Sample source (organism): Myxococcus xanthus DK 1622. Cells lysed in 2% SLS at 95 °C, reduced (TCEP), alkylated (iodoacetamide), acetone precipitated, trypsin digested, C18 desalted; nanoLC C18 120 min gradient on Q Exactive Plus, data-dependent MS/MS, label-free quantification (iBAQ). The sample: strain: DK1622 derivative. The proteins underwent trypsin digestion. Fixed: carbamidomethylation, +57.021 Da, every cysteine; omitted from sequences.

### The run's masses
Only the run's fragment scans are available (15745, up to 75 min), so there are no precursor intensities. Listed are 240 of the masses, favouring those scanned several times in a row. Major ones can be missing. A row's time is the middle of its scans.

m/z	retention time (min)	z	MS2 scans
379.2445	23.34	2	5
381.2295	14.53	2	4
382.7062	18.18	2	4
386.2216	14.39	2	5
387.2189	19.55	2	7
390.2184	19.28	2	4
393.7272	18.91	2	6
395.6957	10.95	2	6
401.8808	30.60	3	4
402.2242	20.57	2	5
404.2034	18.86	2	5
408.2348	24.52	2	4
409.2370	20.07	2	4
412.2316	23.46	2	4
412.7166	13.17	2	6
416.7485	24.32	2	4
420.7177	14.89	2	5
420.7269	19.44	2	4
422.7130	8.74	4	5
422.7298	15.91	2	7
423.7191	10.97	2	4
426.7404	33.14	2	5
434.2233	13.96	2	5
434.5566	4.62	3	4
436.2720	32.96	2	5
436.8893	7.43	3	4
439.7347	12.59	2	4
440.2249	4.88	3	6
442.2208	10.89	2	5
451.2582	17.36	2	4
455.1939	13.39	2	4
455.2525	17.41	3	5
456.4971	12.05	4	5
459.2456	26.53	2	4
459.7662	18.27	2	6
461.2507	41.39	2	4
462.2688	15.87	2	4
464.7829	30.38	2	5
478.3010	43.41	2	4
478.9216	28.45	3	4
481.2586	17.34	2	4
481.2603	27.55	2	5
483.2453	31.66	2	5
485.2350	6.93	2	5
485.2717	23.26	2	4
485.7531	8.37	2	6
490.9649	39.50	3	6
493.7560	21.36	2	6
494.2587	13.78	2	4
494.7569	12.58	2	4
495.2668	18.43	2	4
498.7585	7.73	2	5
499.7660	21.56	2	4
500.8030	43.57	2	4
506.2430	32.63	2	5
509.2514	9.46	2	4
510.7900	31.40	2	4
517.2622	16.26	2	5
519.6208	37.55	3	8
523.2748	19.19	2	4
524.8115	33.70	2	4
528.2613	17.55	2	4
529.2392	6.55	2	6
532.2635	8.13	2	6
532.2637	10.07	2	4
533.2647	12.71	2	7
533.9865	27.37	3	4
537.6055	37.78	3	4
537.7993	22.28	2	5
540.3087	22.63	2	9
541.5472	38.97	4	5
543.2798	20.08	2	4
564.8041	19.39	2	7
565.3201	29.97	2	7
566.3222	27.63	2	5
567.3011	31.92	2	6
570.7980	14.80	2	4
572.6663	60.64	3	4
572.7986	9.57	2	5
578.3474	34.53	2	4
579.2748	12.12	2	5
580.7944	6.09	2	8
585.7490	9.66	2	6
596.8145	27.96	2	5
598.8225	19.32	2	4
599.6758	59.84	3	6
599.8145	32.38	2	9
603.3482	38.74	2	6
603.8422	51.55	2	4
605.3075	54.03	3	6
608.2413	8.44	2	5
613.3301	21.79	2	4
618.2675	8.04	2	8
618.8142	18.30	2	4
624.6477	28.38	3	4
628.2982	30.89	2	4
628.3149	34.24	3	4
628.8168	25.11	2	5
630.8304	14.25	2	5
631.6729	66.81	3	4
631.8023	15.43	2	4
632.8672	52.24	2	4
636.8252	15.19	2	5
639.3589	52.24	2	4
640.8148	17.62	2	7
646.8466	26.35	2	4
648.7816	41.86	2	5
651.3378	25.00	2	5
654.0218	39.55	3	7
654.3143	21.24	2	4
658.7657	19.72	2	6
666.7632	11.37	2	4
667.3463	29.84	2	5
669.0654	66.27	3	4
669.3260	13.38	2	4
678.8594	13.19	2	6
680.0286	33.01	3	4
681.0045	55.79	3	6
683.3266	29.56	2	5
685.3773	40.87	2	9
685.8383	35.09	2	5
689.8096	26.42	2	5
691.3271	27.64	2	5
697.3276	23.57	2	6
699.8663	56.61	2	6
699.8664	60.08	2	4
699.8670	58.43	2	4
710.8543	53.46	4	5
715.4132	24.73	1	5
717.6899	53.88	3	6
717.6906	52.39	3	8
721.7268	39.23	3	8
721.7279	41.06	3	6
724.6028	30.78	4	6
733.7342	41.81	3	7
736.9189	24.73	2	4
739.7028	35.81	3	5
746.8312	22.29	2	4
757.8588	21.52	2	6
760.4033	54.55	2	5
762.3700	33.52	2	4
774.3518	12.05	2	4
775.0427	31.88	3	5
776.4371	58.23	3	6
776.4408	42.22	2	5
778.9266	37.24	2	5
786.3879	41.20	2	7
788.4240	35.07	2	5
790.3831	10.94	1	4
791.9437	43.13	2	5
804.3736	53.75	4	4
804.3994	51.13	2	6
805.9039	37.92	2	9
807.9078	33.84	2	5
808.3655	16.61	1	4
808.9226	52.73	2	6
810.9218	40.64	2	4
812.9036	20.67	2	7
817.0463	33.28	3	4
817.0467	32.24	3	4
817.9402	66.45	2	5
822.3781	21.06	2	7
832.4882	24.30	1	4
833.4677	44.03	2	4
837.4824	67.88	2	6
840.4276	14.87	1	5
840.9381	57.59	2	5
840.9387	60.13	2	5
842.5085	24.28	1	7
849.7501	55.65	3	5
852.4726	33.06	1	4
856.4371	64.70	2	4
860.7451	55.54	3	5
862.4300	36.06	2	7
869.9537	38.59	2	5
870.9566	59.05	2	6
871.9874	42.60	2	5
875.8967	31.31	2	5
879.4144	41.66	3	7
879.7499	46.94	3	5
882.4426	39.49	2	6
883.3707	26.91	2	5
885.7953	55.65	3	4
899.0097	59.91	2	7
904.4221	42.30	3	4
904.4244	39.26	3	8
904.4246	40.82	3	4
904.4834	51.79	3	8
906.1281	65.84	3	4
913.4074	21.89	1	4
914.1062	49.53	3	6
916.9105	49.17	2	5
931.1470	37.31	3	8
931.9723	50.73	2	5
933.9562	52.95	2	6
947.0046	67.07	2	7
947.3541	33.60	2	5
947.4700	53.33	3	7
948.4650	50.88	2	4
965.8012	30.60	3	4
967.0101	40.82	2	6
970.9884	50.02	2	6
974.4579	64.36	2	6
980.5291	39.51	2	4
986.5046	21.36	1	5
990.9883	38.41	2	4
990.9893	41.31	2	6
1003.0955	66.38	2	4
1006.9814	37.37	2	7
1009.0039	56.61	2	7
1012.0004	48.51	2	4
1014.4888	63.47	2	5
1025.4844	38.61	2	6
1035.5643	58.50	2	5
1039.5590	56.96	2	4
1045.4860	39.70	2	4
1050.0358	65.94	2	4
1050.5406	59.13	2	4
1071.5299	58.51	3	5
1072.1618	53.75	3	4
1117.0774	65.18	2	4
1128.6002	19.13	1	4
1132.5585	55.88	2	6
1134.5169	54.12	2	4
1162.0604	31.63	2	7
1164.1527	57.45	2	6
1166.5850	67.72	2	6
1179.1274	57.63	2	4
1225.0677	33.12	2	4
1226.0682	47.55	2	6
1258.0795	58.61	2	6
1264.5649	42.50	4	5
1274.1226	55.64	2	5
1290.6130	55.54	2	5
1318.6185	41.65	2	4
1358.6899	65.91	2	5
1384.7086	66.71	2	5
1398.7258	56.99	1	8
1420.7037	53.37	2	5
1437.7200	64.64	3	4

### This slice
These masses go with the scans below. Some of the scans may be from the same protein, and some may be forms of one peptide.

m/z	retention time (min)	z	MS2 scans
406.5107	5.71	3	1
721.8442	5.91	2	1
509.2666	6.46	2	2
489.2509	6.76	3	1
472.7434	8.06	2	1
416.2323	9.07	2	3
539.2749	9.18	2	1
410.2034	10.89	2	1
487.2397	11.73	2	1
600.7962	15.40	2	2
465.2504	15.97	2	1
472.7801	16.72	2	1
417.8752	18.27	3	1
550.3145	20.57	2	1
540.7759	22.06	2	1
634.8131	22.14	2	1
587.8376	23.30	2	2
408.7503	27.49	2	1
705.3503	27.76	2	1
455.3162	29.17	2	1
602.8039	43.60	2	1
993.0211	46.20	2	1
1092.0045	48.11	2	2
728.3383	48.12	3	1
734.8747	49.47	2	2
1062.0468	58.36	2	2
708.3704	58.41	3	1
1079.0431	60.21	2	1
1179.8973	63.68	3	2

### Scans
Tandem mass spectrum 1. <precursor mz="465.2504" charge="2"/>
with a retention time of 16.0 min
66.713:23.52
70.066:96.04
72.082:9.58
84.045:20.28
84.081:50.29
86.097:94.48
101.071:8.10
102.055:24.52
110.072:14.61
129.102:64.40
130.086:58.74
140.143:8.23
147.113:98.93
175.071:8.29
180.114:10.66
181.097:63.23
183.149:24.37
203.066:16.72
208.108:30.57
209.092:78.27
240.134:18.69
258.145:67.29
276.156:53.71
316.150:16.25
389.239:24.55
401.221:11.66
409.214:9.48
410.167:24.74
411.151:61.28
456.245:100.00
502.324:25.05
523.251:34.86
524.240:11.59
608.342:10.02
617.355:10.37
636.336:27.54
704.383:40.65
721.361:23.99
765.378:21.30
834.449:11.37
Best candidate: QPSDLIEK, confident
Ion assignments: 147.113 y1, 276.156 y2, 389.239 y3, 502.324 y4, 617.355 y5, 704.383 y6, 401.221 y7²⁺, 129.102 y1-H2O, 130.086 y1-NH3, 258.145 y2-H2O, 208.108 b2-H2O, 209.092 b2-NH3, 410.167 b4-H2O, 411.151 b4-NH3, 523.251 b5-H2O, 524.240 b5-NH3, 636.336 b6-H2O, 765.378 b7-H2O, 101.071 a1, 456.245 prec-H2O²⁺, 175.071 int. SD-CO, 203.066 int. SD, 316.150 int. SDL, 70.066 immonium P, 84.045 immonium E-H2O, 84.081 immonium K-NH3, 86.097 immonium L/I, 102.055 immonium E

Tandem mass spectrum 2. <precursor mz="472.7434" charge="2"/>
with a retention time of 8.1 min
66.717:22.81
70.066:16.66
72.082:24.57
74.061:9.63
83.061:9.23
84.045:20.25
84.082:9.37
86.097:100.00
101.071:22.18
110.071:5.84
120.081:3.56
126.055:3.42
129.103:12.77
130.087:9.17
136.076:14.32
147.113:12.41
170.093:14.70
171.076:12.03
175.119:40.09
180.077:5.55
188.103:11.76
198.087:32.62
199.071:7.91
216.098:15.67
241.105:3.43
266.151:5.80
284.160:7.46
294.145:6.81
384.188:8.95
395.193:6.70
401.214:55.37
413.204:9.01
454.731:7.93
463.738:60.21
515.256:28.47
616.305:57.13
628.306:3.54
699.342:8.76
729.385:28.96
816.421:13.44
Best candidate: QSITNPER, confident
Ion assignments: 175.119 y1, 401.214 y3, 515.256 y4, 616.305 y5, 729.385 y6, 816.421 y7, 216.098 b2, 384.188 y3-NH3, 198.087 b2-H2O, 199.071 b2-NH3, 413.204 b4-NH3, 101.071 a1, 188.103 a2, 463.738 prec-H2O²⁺, 70.066 immonium P, 74.061 immonium T, 84.045 immonium E-H2O, 86.097 immonium L/I

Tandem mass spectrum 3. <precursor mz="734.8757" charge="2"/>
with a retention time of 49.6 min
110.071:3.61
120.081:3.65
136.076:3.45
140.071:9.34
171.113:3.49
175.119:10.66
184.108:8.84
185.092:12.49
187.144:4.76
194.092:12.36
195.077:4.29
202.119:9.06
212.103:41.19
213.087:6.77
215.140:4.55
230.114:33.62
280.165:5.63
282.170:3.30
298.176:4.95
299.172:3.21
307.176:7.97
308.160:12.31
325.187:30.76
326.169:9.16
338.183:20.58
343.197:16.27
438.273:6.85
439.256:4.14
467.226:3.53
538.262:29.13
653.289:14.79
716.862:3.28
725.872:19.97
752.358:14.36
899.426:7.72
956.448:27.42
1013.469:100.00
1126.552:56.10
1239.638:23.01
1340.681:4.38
Best candidate: QTILGGFVDAEYR, confident
Ion assignments: 175.119 y1, 338.183 y2, 467.226 y3, 538.262 y4, 653.289 y5, 752.358 y6, 899.426 y7, 956.448 y8, 1013.469 y9, 1126.552 y10, 1239.638 y11, 1340.681 y12, 230.114 b2, 343.197 b3, 212.103 b2-H2O, 213.087 b2-NH3, 325.187 b3-H2O, 326.169 b3-NH3, 438.273 b4-H2O, 439.256 b4-NH3, 202.119 a2, 725.872 prec-H2O²⁺, 171.113 int. LG, 187.144 int. TI-CO, 215.140 int. TI, 120.081 immonium F, 136.076 immonium Y

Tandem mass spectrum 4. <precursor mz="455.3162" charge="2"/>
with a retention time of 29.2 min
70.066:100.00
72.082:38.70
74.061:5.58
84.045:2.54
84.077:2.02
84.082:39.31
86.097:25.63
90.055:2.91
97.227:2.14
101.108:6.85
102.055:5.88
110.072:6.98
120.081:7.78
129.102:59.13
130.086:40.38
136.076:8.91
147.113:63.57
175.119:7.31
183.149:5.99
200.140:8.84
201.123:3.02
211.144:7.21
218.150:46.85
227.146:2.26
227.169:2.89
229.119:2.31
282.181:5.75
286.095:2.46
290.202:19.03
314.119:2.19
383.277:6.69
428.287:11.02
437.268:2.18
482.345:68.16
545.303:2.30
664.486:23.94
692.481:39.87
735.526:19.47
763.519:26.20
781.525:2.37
Best candidate: RLLVPLAK, confident
Ion assignments: 147.113 y1, 218.150 y2, 428.287 y4, 383.277 b3, 482.345 b4, 290.202 b5²⁺, 692.481 b6, 763.519 b7, 129.102 y1-H2O, 130.086 y1-NH3, 200.140 y2-H2O, 201.123 y2-NH3, 664.486 a6, 735.526 a7, 183.149 int. PL-CO, 211.144 int. PL, 282.181 int. PLA, 70.066 immonium P, 72.082 immonium V, 84.082 immonium K-NH3, 86.097 immonium L/I, 101.108 immonium K

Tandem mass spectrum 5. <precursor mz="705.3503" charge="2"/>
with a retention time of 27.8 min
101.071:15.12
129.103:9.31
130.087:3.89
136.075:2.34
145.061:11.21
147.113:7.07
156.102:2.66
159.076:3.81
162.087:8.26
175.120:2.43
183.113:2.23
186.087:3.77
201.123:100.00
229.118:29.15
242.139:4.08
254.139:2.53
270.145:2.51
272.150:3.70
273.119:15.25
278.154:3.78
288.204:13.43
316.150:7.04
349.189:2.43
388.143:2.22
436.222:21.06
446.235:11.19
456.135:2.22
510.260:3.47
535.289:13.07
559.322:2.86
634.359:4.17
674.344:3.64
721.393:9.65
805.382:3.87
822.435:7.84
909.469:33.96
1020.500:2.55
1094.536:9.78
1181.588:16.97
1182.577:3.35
Best candidate: DISGQSTSVVSAMK, confident
Ion assignments: 147.113 y1, 278.154 y2, 349.189 y3, 436.222 y4, 535.289 y5, 634.359 y6, 721.393 y7, 822.435 y8, 909.469 y9, 1094.536 y11, 1181.588 y12, 229.118 b2, 316.150 b3, 129.103 y1-H2O, 130.087 y1-NH3, 446.235 y9-H2O²⁺, 1020.500 y10-NH3, 510.260 y10-H2O²⁺, 201.123 a2, 145.061 int. SG, 159.076 int. SA, 186.087 int. GQ, 273.119 int. SGQ, 101.071 immonium Q

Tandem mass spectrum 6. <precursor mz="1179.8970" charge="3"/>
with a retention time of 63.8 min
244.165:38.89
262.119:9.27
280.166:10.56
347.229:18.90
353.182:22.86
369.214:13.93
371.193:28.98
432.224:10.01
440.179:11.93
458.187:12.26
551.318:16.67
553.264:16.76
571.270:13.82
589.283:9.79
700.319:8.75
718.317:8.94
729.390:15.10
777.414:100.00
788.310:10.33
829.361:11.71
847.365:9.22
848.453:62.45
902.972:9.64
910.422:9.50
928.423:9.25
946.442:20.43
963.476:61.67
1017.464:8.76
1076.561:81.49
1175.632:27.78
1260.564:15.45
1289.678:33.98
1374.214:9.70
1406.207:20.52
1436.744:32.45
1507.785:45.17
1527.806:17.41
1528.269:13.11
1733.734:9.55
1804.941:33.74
Best candidate: EASSTIEEVANEGGEETPTVAFNVLDAPEGFTVK, confident
Ion assignments: 347.229 y3, 551.318 y5, 777.414 y7, 848.453 y8, 963.476 y9, 1076.561 y10, 1175.632 y11, 1289.678 y12, 1436.744 y13, 1507.785 y14, 1804.941 y17, 902.972 y17²⁺, 589.283 b6, 718.317 b7, 847.365 b8, 946.442 b9, 1017.464 b10, 1260.564 b12, 1733.734 b17, 458.187 b5-H2O, 571.270 b6-H2O, 700.319 b7-H2O, 829.361 b8-H2O, 928.423 b9-H2O, 262.119 int. FN, 369.214 int. PTVA, 432.224 int. VAFN

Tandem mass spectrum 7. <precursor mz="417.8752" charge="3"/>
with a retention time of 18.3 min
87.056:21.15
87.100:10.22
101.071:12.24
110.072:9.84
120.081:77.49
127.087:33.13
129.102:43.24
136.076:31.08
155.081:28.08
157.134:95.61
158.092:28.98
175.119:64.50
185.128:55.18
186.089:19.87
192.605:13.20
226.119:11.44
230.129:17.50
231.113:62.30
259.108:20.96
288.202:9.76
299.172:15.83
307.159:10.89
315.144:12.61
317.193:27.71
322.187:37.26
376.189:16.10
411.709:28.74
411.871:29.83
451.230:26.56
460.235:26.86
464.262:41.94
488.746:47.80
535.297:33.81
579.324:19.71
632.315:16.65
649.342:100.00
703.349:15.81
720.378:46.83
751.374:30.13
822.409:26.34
Best candidate: QFGPAGDKEFR, confident
Ion assignments: 175.119 y1, 322.187 y2, 451.230 y3, 226.119 y3²⁺, 579.324 y4, 751.374 y6, 376.189 y6²⁺, 822.409 y7, 411.709 y7²⁺, 460.235 y8²⁺, 307.159 y8³⁺, 488.746 y9²⁺, 158.092 y1-NH3, 259.108 b2-NH3, 315.144 b3-H2O, 101.071 a1, 411.871 prec-H2O³⁺, 127.087 int. GP-CO, 155.081 int. GP, 120.081 immonium F

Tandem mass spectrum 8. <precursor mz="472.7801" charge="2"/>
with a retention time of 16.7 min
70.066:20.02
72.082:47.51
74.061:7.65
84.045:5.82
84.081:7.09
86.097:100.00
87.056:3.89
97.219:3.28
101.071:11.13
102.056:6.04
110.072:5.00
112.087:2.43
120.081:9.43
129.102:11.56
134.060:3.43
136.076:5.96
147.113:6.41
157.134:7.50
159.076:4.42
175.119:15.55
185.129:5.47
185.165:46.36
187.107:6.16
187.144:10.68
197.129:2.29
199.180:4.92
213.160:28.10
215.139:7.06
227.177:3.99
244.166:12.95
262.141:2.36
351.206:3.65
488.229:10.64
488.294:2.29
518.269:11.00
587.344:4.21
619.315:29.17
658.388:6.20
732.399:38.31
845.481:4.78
Best candidate: VLLTSNAAR, confident
Ion assignments: 175.119 y1, 518.269 y5, 619.315 y6, 732.399 y7, 845.481 y8, 213.160 b2, 185.165 a2, 187.144 int. LT-CO, 197.129 int. LT-H2O, 199.180 int. LL-CO, 215.139 int. LT, 227.177 int. LL, 72.082 immonium V, 74.061 immonium T, 86.097 immonium L/I, 87.056 immonium N, 112.087 immonium R-NH3

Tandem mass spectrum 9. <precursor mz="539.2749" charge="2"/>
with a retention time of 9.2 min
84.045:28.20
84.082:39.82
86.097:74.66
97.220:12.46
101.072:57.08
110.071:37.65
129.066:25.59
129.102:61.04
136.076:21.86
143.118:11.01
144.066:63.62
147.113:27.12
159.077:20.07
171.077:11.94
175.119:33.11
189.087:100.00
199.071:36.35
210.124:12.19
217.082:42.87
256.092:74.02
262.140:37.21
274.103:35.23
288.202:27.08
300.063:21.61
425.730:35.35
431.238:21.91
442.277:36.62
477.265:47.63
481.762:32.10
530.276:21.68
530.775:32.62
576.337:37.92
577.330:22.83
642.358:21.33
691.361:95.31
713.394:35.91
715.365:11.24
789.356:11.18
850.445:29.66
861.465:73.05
Best candidate: DTGLDVSKDK, confident
Ion assignments: 147.113 y1, 262.140 y2, 477.265 y4, 576.337 y5, 691.361 y6, 861.465 y8, 431.238 y8²⁺, 481.762 y9²⁺, 217.082 b2, 274.103 b3, 129.102 y1-H2O, 199.071 b2-H2O, 256.092 b3-H2O, 189.087 a2, 530.276 prec-H2O²⁺, 159.077 int. TG, 84.082 immonium K-NH3, 86.097 immonium L/I

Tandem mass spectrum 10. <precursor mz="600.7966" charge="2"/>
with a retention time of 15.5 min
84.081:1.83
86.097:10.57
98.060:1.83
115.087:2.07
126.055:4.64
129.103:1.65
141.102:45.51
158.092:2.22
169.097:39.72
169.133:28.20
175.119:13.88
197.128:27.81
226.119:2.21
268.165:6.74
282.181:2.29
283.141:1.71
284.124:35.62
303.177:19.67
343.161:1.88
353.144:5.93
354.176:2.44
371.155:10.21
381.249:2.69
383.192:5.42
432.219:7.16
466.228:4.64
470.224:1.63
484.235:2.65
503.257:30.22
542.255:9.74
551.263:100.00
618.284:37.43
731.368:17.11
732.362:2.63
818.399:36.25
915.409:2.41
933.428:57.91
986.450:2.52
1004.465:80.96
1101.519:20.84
Best candidate: VPADSLDAEGAR, confident
Ion assignments: 175.119 y1, 303.177 y3, 432.219 y4, 503.257 y5, 618.284 y6, 731.368 y7, 818.399 y8, 933.428 y9, 1004.465 y10, 1101.519 y11, 551.263 y11²⁺, 197.128 b2, 268.165 b3, 383.192 b4, 470.224 b5, 158.092 y1-NH3, 915.409 y9-H2O, 986.450 y10-H2O, 542.255 y11-H2O²⁺, 169.133 a2, 141.102 int. PA-CO, 169.097 int. PA, 284.124 int. PAD, 371.155 int. PADS, 86.097 immonium L/I

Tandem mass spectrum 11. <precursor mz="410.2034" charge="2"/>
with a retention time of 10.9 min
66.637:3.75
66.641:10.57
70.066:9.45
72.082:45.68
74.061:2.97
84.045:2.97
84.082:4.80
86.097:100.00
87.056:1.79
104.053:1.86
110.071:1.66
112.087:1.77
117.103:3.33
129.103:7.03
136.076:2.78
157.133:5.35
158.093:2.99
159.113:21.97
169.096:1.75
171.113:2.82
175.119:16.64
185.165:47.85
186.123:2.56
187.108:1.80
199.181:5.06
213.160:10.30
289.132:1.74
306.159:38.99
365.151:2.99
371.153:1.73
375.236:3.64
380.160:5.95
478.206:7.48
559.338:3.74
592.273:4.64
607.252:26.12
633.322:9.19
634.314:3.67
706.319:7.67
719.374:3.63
Best candidate: LVEGDMR, confident
Ion assignments: 175.119 y1, 306.159 y2, 478.206 y4, 607.252 y5, 706.319 y6, 213.160 b2, 158.093 y1-NH3, 289.132 y2-NH3, 185.165 a2, 72.082 immonium V, 84.045 immonium E-H2O, 86.097 immonium L/I, 104.053 immonium M, 112.087 immonium R-NH3

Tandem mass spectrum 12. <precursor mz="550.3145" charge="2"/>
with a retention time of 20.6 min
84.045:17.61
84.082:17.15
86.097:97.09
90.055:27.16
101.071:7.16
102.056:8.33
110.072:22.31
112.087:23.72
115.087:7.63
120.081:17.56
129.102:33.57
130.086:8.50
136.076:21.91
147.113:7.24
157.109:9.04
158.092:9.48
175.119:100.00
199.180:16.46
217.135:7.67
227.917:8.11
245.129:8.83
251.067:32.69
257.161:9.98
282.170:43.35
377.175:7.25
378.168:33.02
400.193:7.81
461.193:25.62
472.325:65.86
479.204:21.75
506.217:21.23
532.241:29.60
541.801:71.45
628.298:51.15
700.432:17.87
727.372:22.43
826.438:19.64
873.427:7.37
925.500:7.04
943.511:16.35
Best candidate: RNEIDVVVR, confident
Ion assignments: 175.119 y1, 472.325 y4, 700.432 y6, 943.511 y8, 400.193 b3, 628.298 b5, 727.372 b6, 826.438 b7, 925.500 b8, 157.109 y1-H2O, 158.092 y1-NH3, 257.161 y2-NH3, 541.801 prec-NH3²⁺, 84.045 immonium E-H2O, 86.097 immonium L/I, 102.056 immonium E, 112.087 immonium R-NH3

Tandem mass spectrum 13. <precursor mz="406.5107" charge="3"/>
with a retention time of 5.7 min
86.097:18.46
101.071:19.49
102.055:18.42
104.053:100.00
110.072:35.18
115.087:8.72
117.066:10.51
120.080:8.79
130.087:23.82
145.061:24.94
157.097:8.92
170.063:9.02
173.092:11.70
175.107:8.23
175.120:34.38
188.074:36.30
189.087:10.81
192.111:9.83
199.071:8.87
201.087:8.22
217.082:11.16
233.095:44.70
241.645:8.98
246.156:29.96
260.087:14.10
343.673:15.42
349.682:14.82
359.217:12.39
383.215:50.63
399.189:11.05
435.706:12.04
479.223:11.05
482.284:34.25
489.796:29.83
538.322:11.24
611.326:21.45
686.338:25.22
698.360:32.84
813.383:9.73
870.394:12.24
Best candidate: MESGDSEVHAR, confident
Ion assignments: 175.120 y1, 246.156 y2, 383.215 y3, 192.111 y3²⁺, 482.284 y4, 241.645 y4²⁺, 611.326 y5, 698.360 y6, 349.682 y6²⁺, 813.383 y7, 435.706 y8²⁺, 479.223 y9²⁺, 233.095 a2, 117.066 int. SG-CO, 145.061 int. SG, 189.087 int. ES-CO, 199.071 int. ES-H2O, 217.082 int. ES, 260.087 int. SGD, 102.055 immonium E, 104.053 immonium M, 110.072 immonium H

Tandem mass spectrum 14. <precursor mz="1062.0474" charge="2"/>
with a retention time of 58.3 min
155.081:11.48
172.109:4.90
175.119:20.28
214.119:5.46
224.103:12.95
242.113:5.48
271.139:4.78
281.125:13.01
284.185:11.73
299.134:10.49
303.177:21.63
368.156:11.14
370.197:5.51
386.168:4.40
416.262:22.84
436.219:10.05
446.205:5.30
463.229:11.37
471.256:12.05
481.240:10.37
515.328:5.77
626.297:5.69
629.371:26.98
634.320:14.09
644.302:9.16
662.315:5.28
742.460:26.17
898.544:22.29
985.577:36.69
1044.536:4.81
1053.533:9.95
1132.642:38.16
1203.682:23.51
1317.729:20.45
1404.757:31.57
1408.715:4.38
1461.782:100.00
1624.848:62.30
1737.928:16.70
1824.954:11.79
Best candidate: GPGSSLYGSNAFSGVINVIQR, confident
Ion assignments: 175.119 y1, 303.177 y2, 416.262 y3, 515.328 y4, 629.371 y5, 742.460 y6, 898.544 y8, 985.577 y9, 1132.642 y10, 1203.682 y11, 1317.729 y12, 1404.757 y13, 1461.782 y14, 1624.848 y15, 1737.928 y16, 1824.954 y17, 155.081 b2, 299.134 b4, 386.168 b5, 662.315 b7, 281.125 b4-H2O, 368.156 b5-H2O, 481.240 b6-H2O, 644.302 b7-H2O, 271.139 a4, 634.320 a7, 1053.533 prec-NH3²⁺, 214.119 int. NV, 224.103 int. PGS-H2O, 242.113 int. PGS

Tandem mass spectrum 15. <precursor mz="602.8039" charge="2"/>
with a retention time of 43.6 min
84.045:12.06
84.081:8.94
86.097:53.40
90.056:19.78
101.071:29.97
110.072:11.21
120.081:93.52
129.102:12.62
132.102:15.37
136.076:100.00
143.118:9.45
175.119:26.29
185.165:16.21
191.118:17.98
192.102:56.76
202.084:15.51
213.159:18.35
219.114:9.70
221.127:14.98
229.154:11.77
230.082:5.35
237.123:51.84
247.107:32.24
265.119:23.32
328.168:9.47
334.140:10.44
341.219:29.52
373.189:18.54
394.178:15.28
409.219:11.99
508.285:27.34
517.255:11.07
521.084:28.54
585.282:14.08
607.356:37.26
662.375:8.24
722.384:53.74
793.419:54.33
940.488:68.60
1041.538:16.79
Best candidate: YTFADVVAYR, confident
Ion assignments: 175.119 y1, 409.219 y3, 508.285 y4, 607.356 y5, 722.384 y6, 793.419 y7, 940.488 y8, 1041.538 y9, 265.119 b2, 247.107 b2-H2O, 394.178 b3-H2O, 237.123 a2, 191.118 int. FA-CO, 219.114 int. FA, 334.140 int. FAD, 120.081 immonium F, 136.076 immonium Y

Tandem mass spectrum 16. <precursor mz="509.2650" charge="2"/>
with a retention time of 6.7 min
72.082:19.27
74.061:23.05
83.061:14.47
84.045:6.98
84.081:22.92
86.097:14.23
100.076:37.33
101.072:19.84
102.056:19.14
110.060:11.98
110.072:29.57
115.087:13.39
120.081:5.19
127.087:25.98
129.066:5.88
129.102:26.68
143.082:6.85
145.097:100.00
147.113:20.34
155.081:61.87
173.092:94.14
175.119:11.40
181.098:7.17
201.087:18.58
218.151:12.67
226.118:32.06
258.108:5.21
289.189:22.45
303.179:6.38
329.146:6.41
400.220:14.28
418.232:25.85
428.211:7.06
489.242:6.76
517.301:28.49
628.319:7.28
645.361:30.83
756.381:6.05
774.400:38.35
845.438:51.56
Best candidate: ATAEQVEAAK, confident
Ion assignments: 147.113 y1, 218.151 y2, 289.189 y3, 418.232 y4, 517.301 y5, 645.361 y6, 774.400 y7, 845.438 y8, 173.092 b2, 129.102 y1-H2O, 400.220 y4-H2O, 155.081 b2-H2O, 226.118 b3-H2O, 145.097 a2, 115.087 int. AA-CO, 143.082 int. AA, 201.087 int. AE, 258.108 int. EQ, 329.146 int. AEQ, 72.082 immonium V, 74.061 immonium T, 84.045 immonium E-H2O, 84.081 immonium K-NH3, 101.072 immonium Q, 102.056 immonium E

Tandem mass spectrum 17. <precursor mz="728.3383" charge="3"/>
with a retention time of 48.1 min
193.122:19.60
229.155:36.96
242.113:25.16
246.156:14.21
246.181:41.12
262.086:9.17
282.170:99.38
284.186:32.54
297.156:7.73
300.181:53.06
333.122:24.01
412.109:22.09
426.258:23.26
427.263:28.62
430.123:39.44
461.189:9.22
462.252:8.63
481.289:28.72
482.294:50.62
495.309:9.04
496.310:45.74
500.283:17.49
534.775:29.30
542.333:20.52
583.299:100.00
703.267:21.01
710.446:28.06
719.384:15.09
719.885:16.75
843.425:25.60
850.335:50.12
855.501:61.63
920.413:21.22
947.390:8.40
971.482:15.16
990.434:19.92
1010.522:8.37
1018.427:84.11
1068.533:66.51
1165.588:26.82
Best candidate: YEESHGFPAPPQSFFSEVK, confident
Ion assignments: 246.181 y2, 462.252 y4, 843.425 y7, 971.482 y8, 1068.533 y9, 534.775 y9²⁺, 1165.588 y10, 583.299 y10²⁺, 703.267 b6, 850.335 b7, 947.390 b8, 1018.427 b9, 229.155 y2-NH3, 990.434 a9

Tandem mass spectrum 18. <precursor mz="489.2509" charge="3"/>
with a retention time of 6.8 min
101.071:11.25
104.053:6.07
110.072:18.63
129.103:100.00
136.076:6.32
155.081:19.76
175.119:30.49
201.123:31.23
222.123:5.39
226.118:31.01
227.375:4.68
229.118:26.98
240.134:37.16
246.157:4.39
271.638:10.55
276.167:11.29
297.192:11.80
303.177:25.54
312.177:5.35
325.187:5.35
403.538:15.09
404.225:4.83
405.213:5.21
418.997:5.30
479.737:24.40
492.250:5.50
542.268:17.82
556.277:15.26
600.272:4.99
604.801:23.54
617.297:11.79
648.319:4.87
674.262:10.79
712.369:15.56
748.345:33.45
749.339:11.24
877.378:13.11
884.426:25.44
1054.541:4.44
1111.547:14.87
Best candidate: EKPGAVGDAVHETR, confident
Ion assignments: 175.119 y1, 276.167 y2, 405.213 y3, 542.268 y4, 271.638 y4²⁺, 712.369 y6, 884.426 y8, 492.250 y9²⁺, 1054.541 y10, 1111.547 y11, 556.277 y11²⁺, 604.801 y12²⁺, 403.538 y12³⁺, 240.134 b2-H2O, 226.118 int. PGA, 325.187 int. PGAV, 110.072 immonium H

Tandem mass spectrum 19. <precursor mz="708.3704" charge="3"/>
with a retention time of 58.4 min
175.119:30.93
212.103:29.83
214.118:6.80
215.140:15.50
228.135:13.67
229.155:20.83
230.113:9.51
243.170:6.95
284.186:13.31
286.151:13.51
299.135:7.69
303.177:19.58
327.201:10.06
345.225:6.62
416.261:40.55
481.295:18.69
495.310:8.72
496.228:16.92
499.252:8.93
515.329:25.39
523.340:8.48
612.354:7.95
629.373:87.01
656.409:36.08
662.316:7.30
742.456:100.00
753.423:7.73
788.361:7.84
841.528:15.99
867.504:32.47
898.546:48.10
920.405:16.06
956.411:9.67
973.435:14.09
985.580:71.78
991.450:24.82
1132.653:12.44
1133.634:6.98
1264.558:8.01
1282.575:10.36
Same neutral mass as scan 14, in a different charge state and at about the same time. The peaks in common include that scan's y2, y3, y4, y5, y6, y8, y9 and y10.
Best candidate: GPGSSLYGSNAFSGVINVIQR, confident
Ion assignments: 175.119 y1, 303.177 y2, 416.261 y3, 515.329 y4, 629.373 y5, 742.456 y6, 841.528 y7, 898.546 y8, 985.580 y9, 1132.653 y10, 212.103 b3, 299.135 b4, 499.252 b6, 662.316 b7, 920.405 b10, 991.450 b11, 1282.575 b14, 286.151 y2-NH3, 612.354 y5-NH3, 788.361 b9-H2O, 973.435 b11-H2O, 1264.558 b14-H2O, 214.118 int. NV, 228.135 int. IN, 327.201 int. VIN

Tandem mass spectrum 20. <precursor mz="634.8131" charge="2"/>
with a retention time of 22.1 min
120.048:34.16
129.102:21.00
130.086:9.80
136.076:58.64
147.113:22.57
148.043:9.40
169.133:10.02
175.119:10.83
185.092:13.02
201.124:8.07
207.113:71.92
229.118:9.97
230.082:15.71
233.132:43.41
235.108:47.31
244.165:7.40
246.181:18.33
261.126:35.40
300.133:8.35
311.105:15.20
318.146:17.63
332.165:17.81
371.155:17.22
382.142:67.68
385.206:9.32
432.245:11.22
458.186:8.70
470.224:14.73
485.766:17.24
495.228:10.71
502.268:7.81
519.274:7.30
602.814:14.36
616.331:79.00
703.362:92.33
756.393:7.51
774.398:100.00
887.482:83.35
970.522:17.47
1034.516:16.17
Best candidate: AYM[Oxidation]LASPSGEVK, confident
Ion assignments: 147.113 y1, 246.181 y2, 432.245 y4, 519.274 y5, 616.331 y6, 703.362 y7, 774.398 y8, 887.482 y9, 1034.516 y10, 235.108 b2, 382.142 b3, 495.228 b4, 129.102 y1-H2O, 130.086 y1-NH3, 756.393 y8-H2O, 970.522 y10-CH4SO, 318.146 b3-CH4SO, 502.268 b5-CH4SO, 207.113 a2, 602.814 prec-CH4SO²⁺, 185.092 int. SP, 201.124 int. EV-CO, 229.118 int. EV, 233.132 int. M[Oxidation]L-CO, 261.126 int. M[Oxidation]L, 311.105 int. YM[Oxidation], 332.165 int. M[Oxidation]LA, 371.155 int. PSGE, 470.224 int. PSGEV, 136.076 immonium Y

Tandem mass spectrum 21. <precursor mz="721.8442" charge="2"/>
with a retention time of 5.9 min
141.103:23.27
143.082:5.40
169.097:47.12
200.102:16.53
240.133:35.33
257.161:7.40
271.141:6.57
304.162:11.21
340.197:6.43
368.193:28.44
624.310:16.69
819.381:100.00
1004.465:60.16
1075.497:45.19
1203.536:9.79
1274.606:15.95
Best candidate: PAAQAGQPTSTEER, fairly confident
Ion assignments: 304.162 y2, 819.381 y7, 1004.465 y9, 1075.497 y10, 1274.606 y12, 169.097 b2, 240.133 b3, 368.193 b4, 624.310 b7, 141.103 a2, 340.197 a4, 143.082 int. AA, 200.102 int. AQ, 271.141 int. AAQ

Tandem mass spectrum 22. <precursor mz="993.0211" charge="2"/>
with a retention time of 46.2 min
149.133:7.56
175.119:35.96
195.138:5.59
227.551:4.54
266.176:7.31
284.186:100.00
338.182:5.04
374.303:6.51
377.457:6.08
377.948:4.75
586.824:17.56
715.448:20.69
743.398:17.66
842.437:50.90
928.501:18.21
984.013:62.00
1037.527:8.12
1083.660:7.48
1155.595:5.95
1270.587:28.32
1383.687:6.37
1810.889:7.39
Best candidate: EGIAELAEGREDLTNIVR, fairly confident
Ion assignments: 175.119 y1, 715.448 y6, 586.824 y10²⁺, 743.398 y13²⁺, 928.501 y17²⁺, 1270.587 b12, 1383.687 b13, 1810.889 b17, 1155.595 y10-NH3, 984.013 prec-H2O²⁺

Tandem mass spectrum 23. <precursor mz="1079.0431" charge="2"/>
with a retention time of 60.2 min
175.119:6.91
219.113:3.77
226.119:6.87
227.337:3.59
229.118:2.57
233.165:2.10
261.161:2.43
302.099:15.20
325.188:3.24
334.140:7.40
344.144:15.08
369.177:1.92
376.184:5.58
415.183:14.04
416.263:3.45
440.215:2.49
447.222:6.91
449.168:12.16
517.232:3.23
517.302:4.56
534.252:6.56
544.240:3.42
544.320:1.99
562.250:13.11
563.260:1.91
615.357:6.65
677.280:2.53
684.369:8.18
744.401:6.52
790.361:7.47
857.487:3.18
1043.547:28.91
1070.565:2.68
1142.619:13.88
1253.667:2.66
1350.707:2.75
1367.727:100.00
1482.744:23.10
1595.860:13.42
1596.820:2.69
Best candidate: LDDAFLDPQVGEIEAQLQR, confident
Ion assignments: 175.119 y1, 416.263 y3, 544.320 y4, 615.357 y5, 744.401 y6, 857.487 y7, 1043.547 y9, 1142.619 y10, 1367.727 y12, 684.369 y12²⁺, 1482.744 y13, 229.118 b2, 344.144 b3, 415.183 b4, 562.250 b5, 790.361 b7, 1350.707 y12-NH3, 544.240 b5-H2O, 534.252 a5, 219.113 int. AF, 226.119 int. PQ, 233.165 int. FL-CO, 261.161 int. FL, 302.099 int. DDA, 325.188 int. PQV, 334.140 int. DAF, 376.184 int. FLD, 440.215 int. DPQV, 447.222 int. DAFL, 449.168 int. DDAF

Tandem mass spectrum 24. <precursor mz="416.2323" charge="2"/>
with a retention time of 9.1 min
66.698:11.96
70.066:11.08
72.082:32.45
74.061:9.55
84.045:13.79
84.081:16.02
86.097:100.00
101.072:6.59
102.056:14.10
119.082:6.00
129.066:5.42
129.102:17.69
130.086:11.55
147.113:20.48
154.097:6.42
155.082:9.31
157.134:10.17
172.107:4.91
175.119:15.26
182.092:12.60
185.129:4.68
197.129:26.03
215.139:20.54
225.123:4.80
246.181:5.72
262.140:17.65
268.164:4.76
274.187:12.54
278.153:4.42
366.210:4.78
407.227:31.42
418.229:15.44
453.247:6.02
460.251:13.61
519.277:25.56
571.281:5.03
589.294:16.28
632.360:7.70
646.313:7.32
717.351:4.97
Best candidate: QAITGVDK, confident
Ion assignments: 147.113 y1, 262.140 y2, 418.229 y4, 519.277 y5, 632.360 y6, 129.102 y1-H2O, 130.086 y1-NH3, 182.092 b2-H2O, 453.247 b5-H2O, 101.072 a1, 172.107 a2, 407.227 prec-H2O²⁺, 157.134 int. AI-CO, 185.129 int. AI, 197.129 int. IT-H2O, 215.139 int. IT, 72.082 immonium V, 74.061 immonium T, 84.045 immonium Q-NH3, 84.081 immonium K-NH3, 86.097 immonium L/I

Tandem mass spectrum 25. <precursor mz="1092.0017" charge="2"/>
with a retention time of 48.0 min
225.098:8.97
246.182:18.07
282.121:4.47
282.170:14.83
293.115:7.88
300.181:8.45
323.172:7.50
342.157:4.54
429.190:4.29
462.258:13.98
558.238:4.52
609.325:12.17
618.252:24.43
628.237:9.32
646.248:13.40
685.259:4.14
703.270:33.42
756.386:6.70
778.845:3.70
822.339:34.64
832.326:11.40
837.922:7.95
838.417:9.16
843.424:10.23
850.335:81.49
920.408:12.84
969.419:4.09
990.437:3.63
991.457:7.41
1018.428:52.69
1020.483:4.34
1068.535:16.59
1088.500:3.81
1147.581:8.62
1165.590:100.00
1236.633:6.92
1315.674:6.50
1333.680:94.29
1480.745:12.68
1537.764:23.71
Same neutral mass as scan 17, in a different charge state and at about the same time. Shared peaks include that scan's b6, b7, b9, y2, y4, y7, y9 and y10.
Best candidate: YEESHGFPAPPQSFFSEVK, fairly confident
Ion assignments: 246.182 y2, 462.258 y4, 609.325 y5, 756.386 y6, 843.424 y7, 1068.535 y9, 1165.590 y10, 1236.633 y11, 1333.680 y12, 1480.745 y13, 1537.764 y14, 837.922 y15²⁺, 293.115 b2, 646.248 b5, 703.270 b6, 850.335 b7, 1018.428 b9, 558.238 b10²⁺, 969.419 b17²⁺, 1147.581 y10-H2O, 1315.674 y12-H2O, 628.237 b5-H2O, 685.259 b6-H2O, 832.326 b7-H2O, 778.845 b14-H2O²⁺, 618.252 a5, 822.339 a7, 990.437 a9, 225.098 int. SH, 282.121 int. SHG, 323.172 int. PPQ, 342.157 int. HGF, 429.190 int. SHGF, 838.417 y15²⁺ isotope

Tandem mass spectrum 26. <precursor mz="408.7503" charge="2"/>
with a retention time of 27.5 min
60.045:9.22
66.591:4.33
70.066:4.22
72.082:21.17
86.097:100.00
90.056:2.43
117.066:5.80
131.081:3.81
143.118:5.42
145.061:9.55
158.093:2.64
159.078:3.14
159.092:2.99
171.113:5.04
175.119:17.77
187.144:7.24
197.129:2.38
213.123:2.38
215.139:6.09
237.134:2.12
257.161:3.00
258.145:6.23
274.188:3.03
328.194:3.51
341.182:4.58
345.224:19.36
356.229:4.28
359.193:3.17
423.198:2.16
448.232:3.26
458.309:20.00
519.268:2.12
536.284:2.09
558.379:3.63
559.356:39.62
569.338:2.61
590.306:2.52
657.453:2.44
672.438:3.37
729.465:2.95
Best candidate: SGLTIAVR, confident
Ion assignments: 175.119 y1, 274.188 y2, 345.224 y3, 458.309 y4, 559.356 y5, 672.438 y6, 729.465 y7, 145.061 b2, 258.145 b3, 359.193 b4, 158.093 y1-NH3, 257.161 y2-NH3, 328.194 y3-NH3, 356.229 y7-H2O²⁺, 341.182 b4-H2O, 60.045 a1, 117.066 a2, 143.118 int. GL-CO, 171.113 int. GL, 187.144 int. LT-CO, 197.129 int. LT-H2O, 215.139 int. LT, 72.082 immonium V, 86.097 immonium L/I

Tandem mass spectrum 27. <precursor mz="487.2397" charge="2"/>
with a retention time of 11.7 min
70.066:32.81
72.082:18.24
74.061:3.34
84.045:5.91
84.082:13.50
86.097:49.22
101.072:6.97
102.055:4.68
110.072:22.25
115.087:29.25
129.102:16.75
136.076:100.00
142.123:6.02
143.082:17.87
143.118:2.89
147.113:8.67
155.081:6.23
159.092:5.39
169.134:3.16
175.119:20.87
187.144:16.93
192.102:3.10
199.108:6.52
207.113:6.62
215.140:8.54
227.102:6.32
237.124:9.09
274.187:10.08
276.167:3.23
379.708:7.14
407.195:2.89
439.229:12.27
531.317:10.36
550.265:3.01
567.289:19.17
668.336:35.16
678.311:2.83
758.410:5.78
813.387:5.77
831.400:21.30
Best candidate: AAYTQYTR, confident
Ion assignments: 175.119 y1, 276.167 y2, 439.229 y3, 567.289 y4, 668.336 y5, 831.400 y6, 143.082 b2, 407.195 b4, 550.265 y4-NH3, 813.387 y6-H2O, 115.087 a2, 74.061 immonium T, 84.045 immonium Q-NH3, 101.072 immonium Q, 136.076 immonium Y

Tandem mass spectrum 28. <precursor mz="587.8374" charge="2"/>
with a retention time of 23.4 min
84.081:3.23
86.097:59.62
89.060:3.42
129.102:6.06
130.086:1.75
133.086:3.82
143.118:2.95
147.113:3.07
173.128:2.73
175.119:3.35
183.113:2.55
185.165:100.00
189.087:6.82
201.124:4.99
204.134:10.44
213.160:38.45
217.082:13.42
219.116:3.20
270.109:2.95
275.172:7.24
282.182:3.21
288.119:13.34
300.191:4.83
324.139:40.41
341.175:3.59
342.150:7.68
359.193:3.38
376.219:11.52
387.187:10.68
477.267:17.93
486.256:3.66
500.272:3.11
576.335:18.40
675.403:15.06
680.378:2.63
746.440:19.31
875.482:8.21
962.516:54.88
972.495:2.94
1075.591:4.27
Best candidate: VLSEAVVTTAGK, confident
Ion assignments: 147.113 y1, 204.134 y2, 275.172 y3, 376.219 y4, 477.267 y5, 576.335 y6, 675.403 y7, 746.440 y8, 875.482 y9, 962.516 y10, 1075.591 y11, 213.160 b2, 300.191 b3, 500.272 b5, 129.102 y1-H2O, 130.086 y1-NH3, 359.193 y4-NH3, 282.182 b3-H2O, 185.165 a2, 173.128 int. LS-CO, 183.113 int. LS-H2O, 189.087 int. SE-CO, 201.124 int. LS, 217.082 int. SE, 270.109 int. SEA-H2O, 288.119 int. SEA, 387.187 int. SEAV, 84.081 immonium K-NH3, 86.097 immonium L/I

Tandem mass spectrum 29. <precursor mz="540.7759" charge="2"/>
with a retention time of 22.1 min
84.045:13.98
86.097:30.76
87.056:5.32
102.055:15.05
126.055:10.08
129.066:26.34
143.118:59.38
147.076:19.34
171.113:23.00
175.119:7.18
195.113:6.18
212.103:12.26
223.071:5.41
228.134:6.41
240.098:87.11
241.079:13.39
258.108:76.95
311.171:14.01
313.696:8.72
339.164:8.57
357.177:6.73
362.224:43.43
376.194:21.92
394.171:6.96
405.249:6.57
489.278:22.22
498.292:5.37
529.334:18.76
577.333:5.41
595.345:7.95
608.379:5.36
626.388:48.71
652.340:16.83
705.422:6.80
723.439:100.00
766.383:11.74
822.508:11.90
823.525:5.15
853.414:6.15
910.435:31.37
Best candidate: GLGSNYLSNR, confident
Ion assignments: 175.119 y1, 376.194 y3, 489.278 y4, 652.340 y5, 766.383 y6, 853.414 y7, 910.435 y8, 171.113 b2, 228.134 b3, 143.118 a2, 86.097 immonium L/I, 87.056 immonium N
Probably mixed in: EQVPPPLTAK, 2+, precursor 540.31. Ions: 258.108 b2, 357.177 b3, 529.334 y5, 626.388 y6, 723.439 y7, 822.508 y8

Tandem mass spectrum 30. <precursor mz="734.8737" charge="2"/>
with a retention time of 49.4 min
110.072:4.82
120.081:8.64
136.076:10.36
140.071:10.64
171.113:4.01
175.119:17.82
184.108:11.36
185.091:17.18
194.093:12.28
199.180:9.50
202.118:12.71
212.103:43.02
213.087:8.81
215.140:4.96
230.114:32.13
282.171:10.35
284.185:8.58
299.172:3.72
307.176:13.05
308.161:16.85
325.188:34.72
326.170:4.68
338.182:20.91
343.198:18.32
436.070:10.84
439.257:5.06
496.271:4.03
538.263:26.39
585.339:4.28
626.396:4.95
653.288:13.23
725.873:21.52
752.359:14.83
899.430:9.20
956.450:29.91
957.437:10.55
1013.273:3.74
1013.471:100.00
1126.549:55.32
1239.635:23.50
Same precursor as scan 3 and at about the same time. The peaks in common include scan 3's y4, y5, y6, y7, y8, y9, y10 and y11.
Best candidate: QTILGGFVDAEYR, confident
Ion assignments: 175.119 y1, 338.182 y2, 538.263 y4, 653.288 y5, 752.359 y6, 899.430 y7, 956.450 y8, 1013.471 y9, 1126.549 y10, 1239.635 y11, 230.114 b2, 343.198 b3, 212.103 b2-H2O, 213.087 b2-NH3, 325.188 b3-H2O, 326.170 b3-NH3, 439.257 b4-NH3, 202.118 a2, 725.873 prec-H2O²⁺, 171.113 int. LG, 215.140 int. TI, 120.081 immonium F, 136.076 immonium Y

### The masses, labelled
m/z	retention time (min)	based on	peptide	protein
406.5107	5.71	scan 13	MESGDSEVHAR	Peptidylprolyl cis-trans isomerase (Q1DF35)
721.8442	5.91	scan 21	PAAQAGQPTSTEER	Lipoprotein (Q1D2R6)
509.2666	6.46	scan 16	ATAEQVEAAK	Peptidylprolyl cis-trans isomerase (Q1DF35)
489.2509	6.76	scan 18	EKPGAVGDAVHETR	Iron-sulfur cluster-binding protein, Rieske family (Q1DDN1)
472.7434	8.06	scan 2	QSITNPER	dnaK
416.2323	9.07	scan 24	QAITGVDK	Probable cation:acetate symporter ActP (Q1D028)
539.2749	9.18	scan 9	DTGLDVSKDK	dnaK
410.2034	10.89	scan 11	LVEGDMR	Methyltransferase type 11 domain-containing protein (Q1D481)
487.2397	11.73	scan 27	AAYTQYTR	Peptidylprolyl cis-trans isomerase (Q1DF35)
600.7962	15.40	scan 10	VPADSLDAEGAR	Uncharacterized protein (Q1D615)
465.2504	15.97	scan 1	QPSDLIEK	TonB dependent receptor (Q1D3P6)
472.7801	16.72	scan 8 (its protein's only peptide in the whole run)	VLLTSNAAR	ATPase, AAA family (Q1D825) (rests on one peptide)
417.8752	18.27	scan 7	QFGPAGDKEFR	acyl-CoA oxidase (Q1CYG7)
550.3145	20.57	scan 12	RNEIDVVVR	Iron-sulfur cluster-binding protein, Rieske family (Q1DDN1)
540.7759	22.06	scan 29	GLGSNYLSNR	TonB dependent receptor (Q1D3P6)
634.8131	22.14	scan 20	AYM[Oxidation]LASPSGEVK	Lipoprotein (Q1CXU6)
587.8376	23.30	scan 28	VLSEAVVTTAGK	TonB dependent receptor (Q1D3P6)
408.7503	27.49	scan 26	SGLTIAVR	acyl-CoA oxidase (Q1CYG7)
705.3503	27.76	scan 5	DISGQSTSVVSAMK	difA
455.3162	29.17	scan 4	RLLVPLAK	acyl-CoA oxidase (Q1CYG7)
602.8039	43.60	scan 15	YTFADVVAYR	Probable cation:acetate symporter ActP (Q1D028)
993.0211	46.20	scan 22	EGIAELAEGREDLTNIVR	difA
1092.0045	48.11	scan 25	YEESHGFPAPPQSFFSEVK	TonB dependent receptor (Q1D3P6)
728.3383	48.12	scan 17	YEESHGFPAPPQSFFSEVK	TonB dependent receptor (Q1D3P6)
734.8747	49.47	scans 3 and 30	QTILGGFVDAEYR	TonB dependent receptor (Q1D3P6)
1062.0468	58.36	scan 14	GPGSSLYGSNAFSGVINVIQR	TonB dependent receptor (Q1D3P6)
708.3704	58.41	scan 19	GPGSSLYGSNAFSGVINVIQR	TonB dependent receptor (Q1D3P6)
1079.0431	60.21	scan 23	LDDAFLDPQVGEIEAQLQR	Uncharacterized protein (Q1D615)
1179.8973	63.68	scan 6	EASSTIEEVANEGGEETPTVAFNVLDAPEGFTVK	Lipoprotein (Q1CXU6)

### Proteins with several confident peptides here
- Scans 1, 3, 14, 17, 19, 25, 28, 29 and 30: 6 peptides of TonB dependent receptor (MXAN_4559, Q1D3P6). These scans cover residues 277-288, 342-351, 388-416, 624-636 and 896-914 of its 917 residues.
- Scans 2 and 9: 2 peptides of Chaperone protein DnaK (dnaK, Q1D7I0). These scans cover residues 57-64 and 240-249 of its 636 residues.
- Scans 4, 7 and 26: 3 peptides of acyl-CoA oxidase (MXAN_6432, Q1CYG7). These scans cover residues 334-341, 348-358 and 368-375 of its 660 residues.
- Scans 5 and 22: 2 peptides of Methyl-accepting chemotaxis protein DifA (difA, Q1CXR0). These scans cover residues 289-320 of its 413 residues.
- Scans 6 and 20: 2 peptides of Lipoprotein (MXAN_6660, Q1CXU6). These scans cover residues 33-66 and 153-164 of its 250 residues.
- Scans 10 and 23: 2 peptides of Uncharacterized protein (MXAN_3723, Q1D615). These scans cover residues 57-87 of its 242 residues.
- Scans 12 and 18: 2 peptides of Iron-sulfur cluster-binding protein, Rieske family (MXAN_0981, Q1DDN1). These scans cover residues 192-200 and 345-358 of its 363 residues.
- Scans 13, 16 and 27: 3 peptides of Peptidylprolyl cis-trans isomerase (MXAN_0468, Q1DF35). These scans cover residues 165-183 and 193-202 of its 325 residues.
- Scans 15 and 24: 2 peptides of Probable cation:acetate symporter ActP (MXAN_5858, Q1D028). These scans cover residues 113-122 and 306-313 of its 544 residues.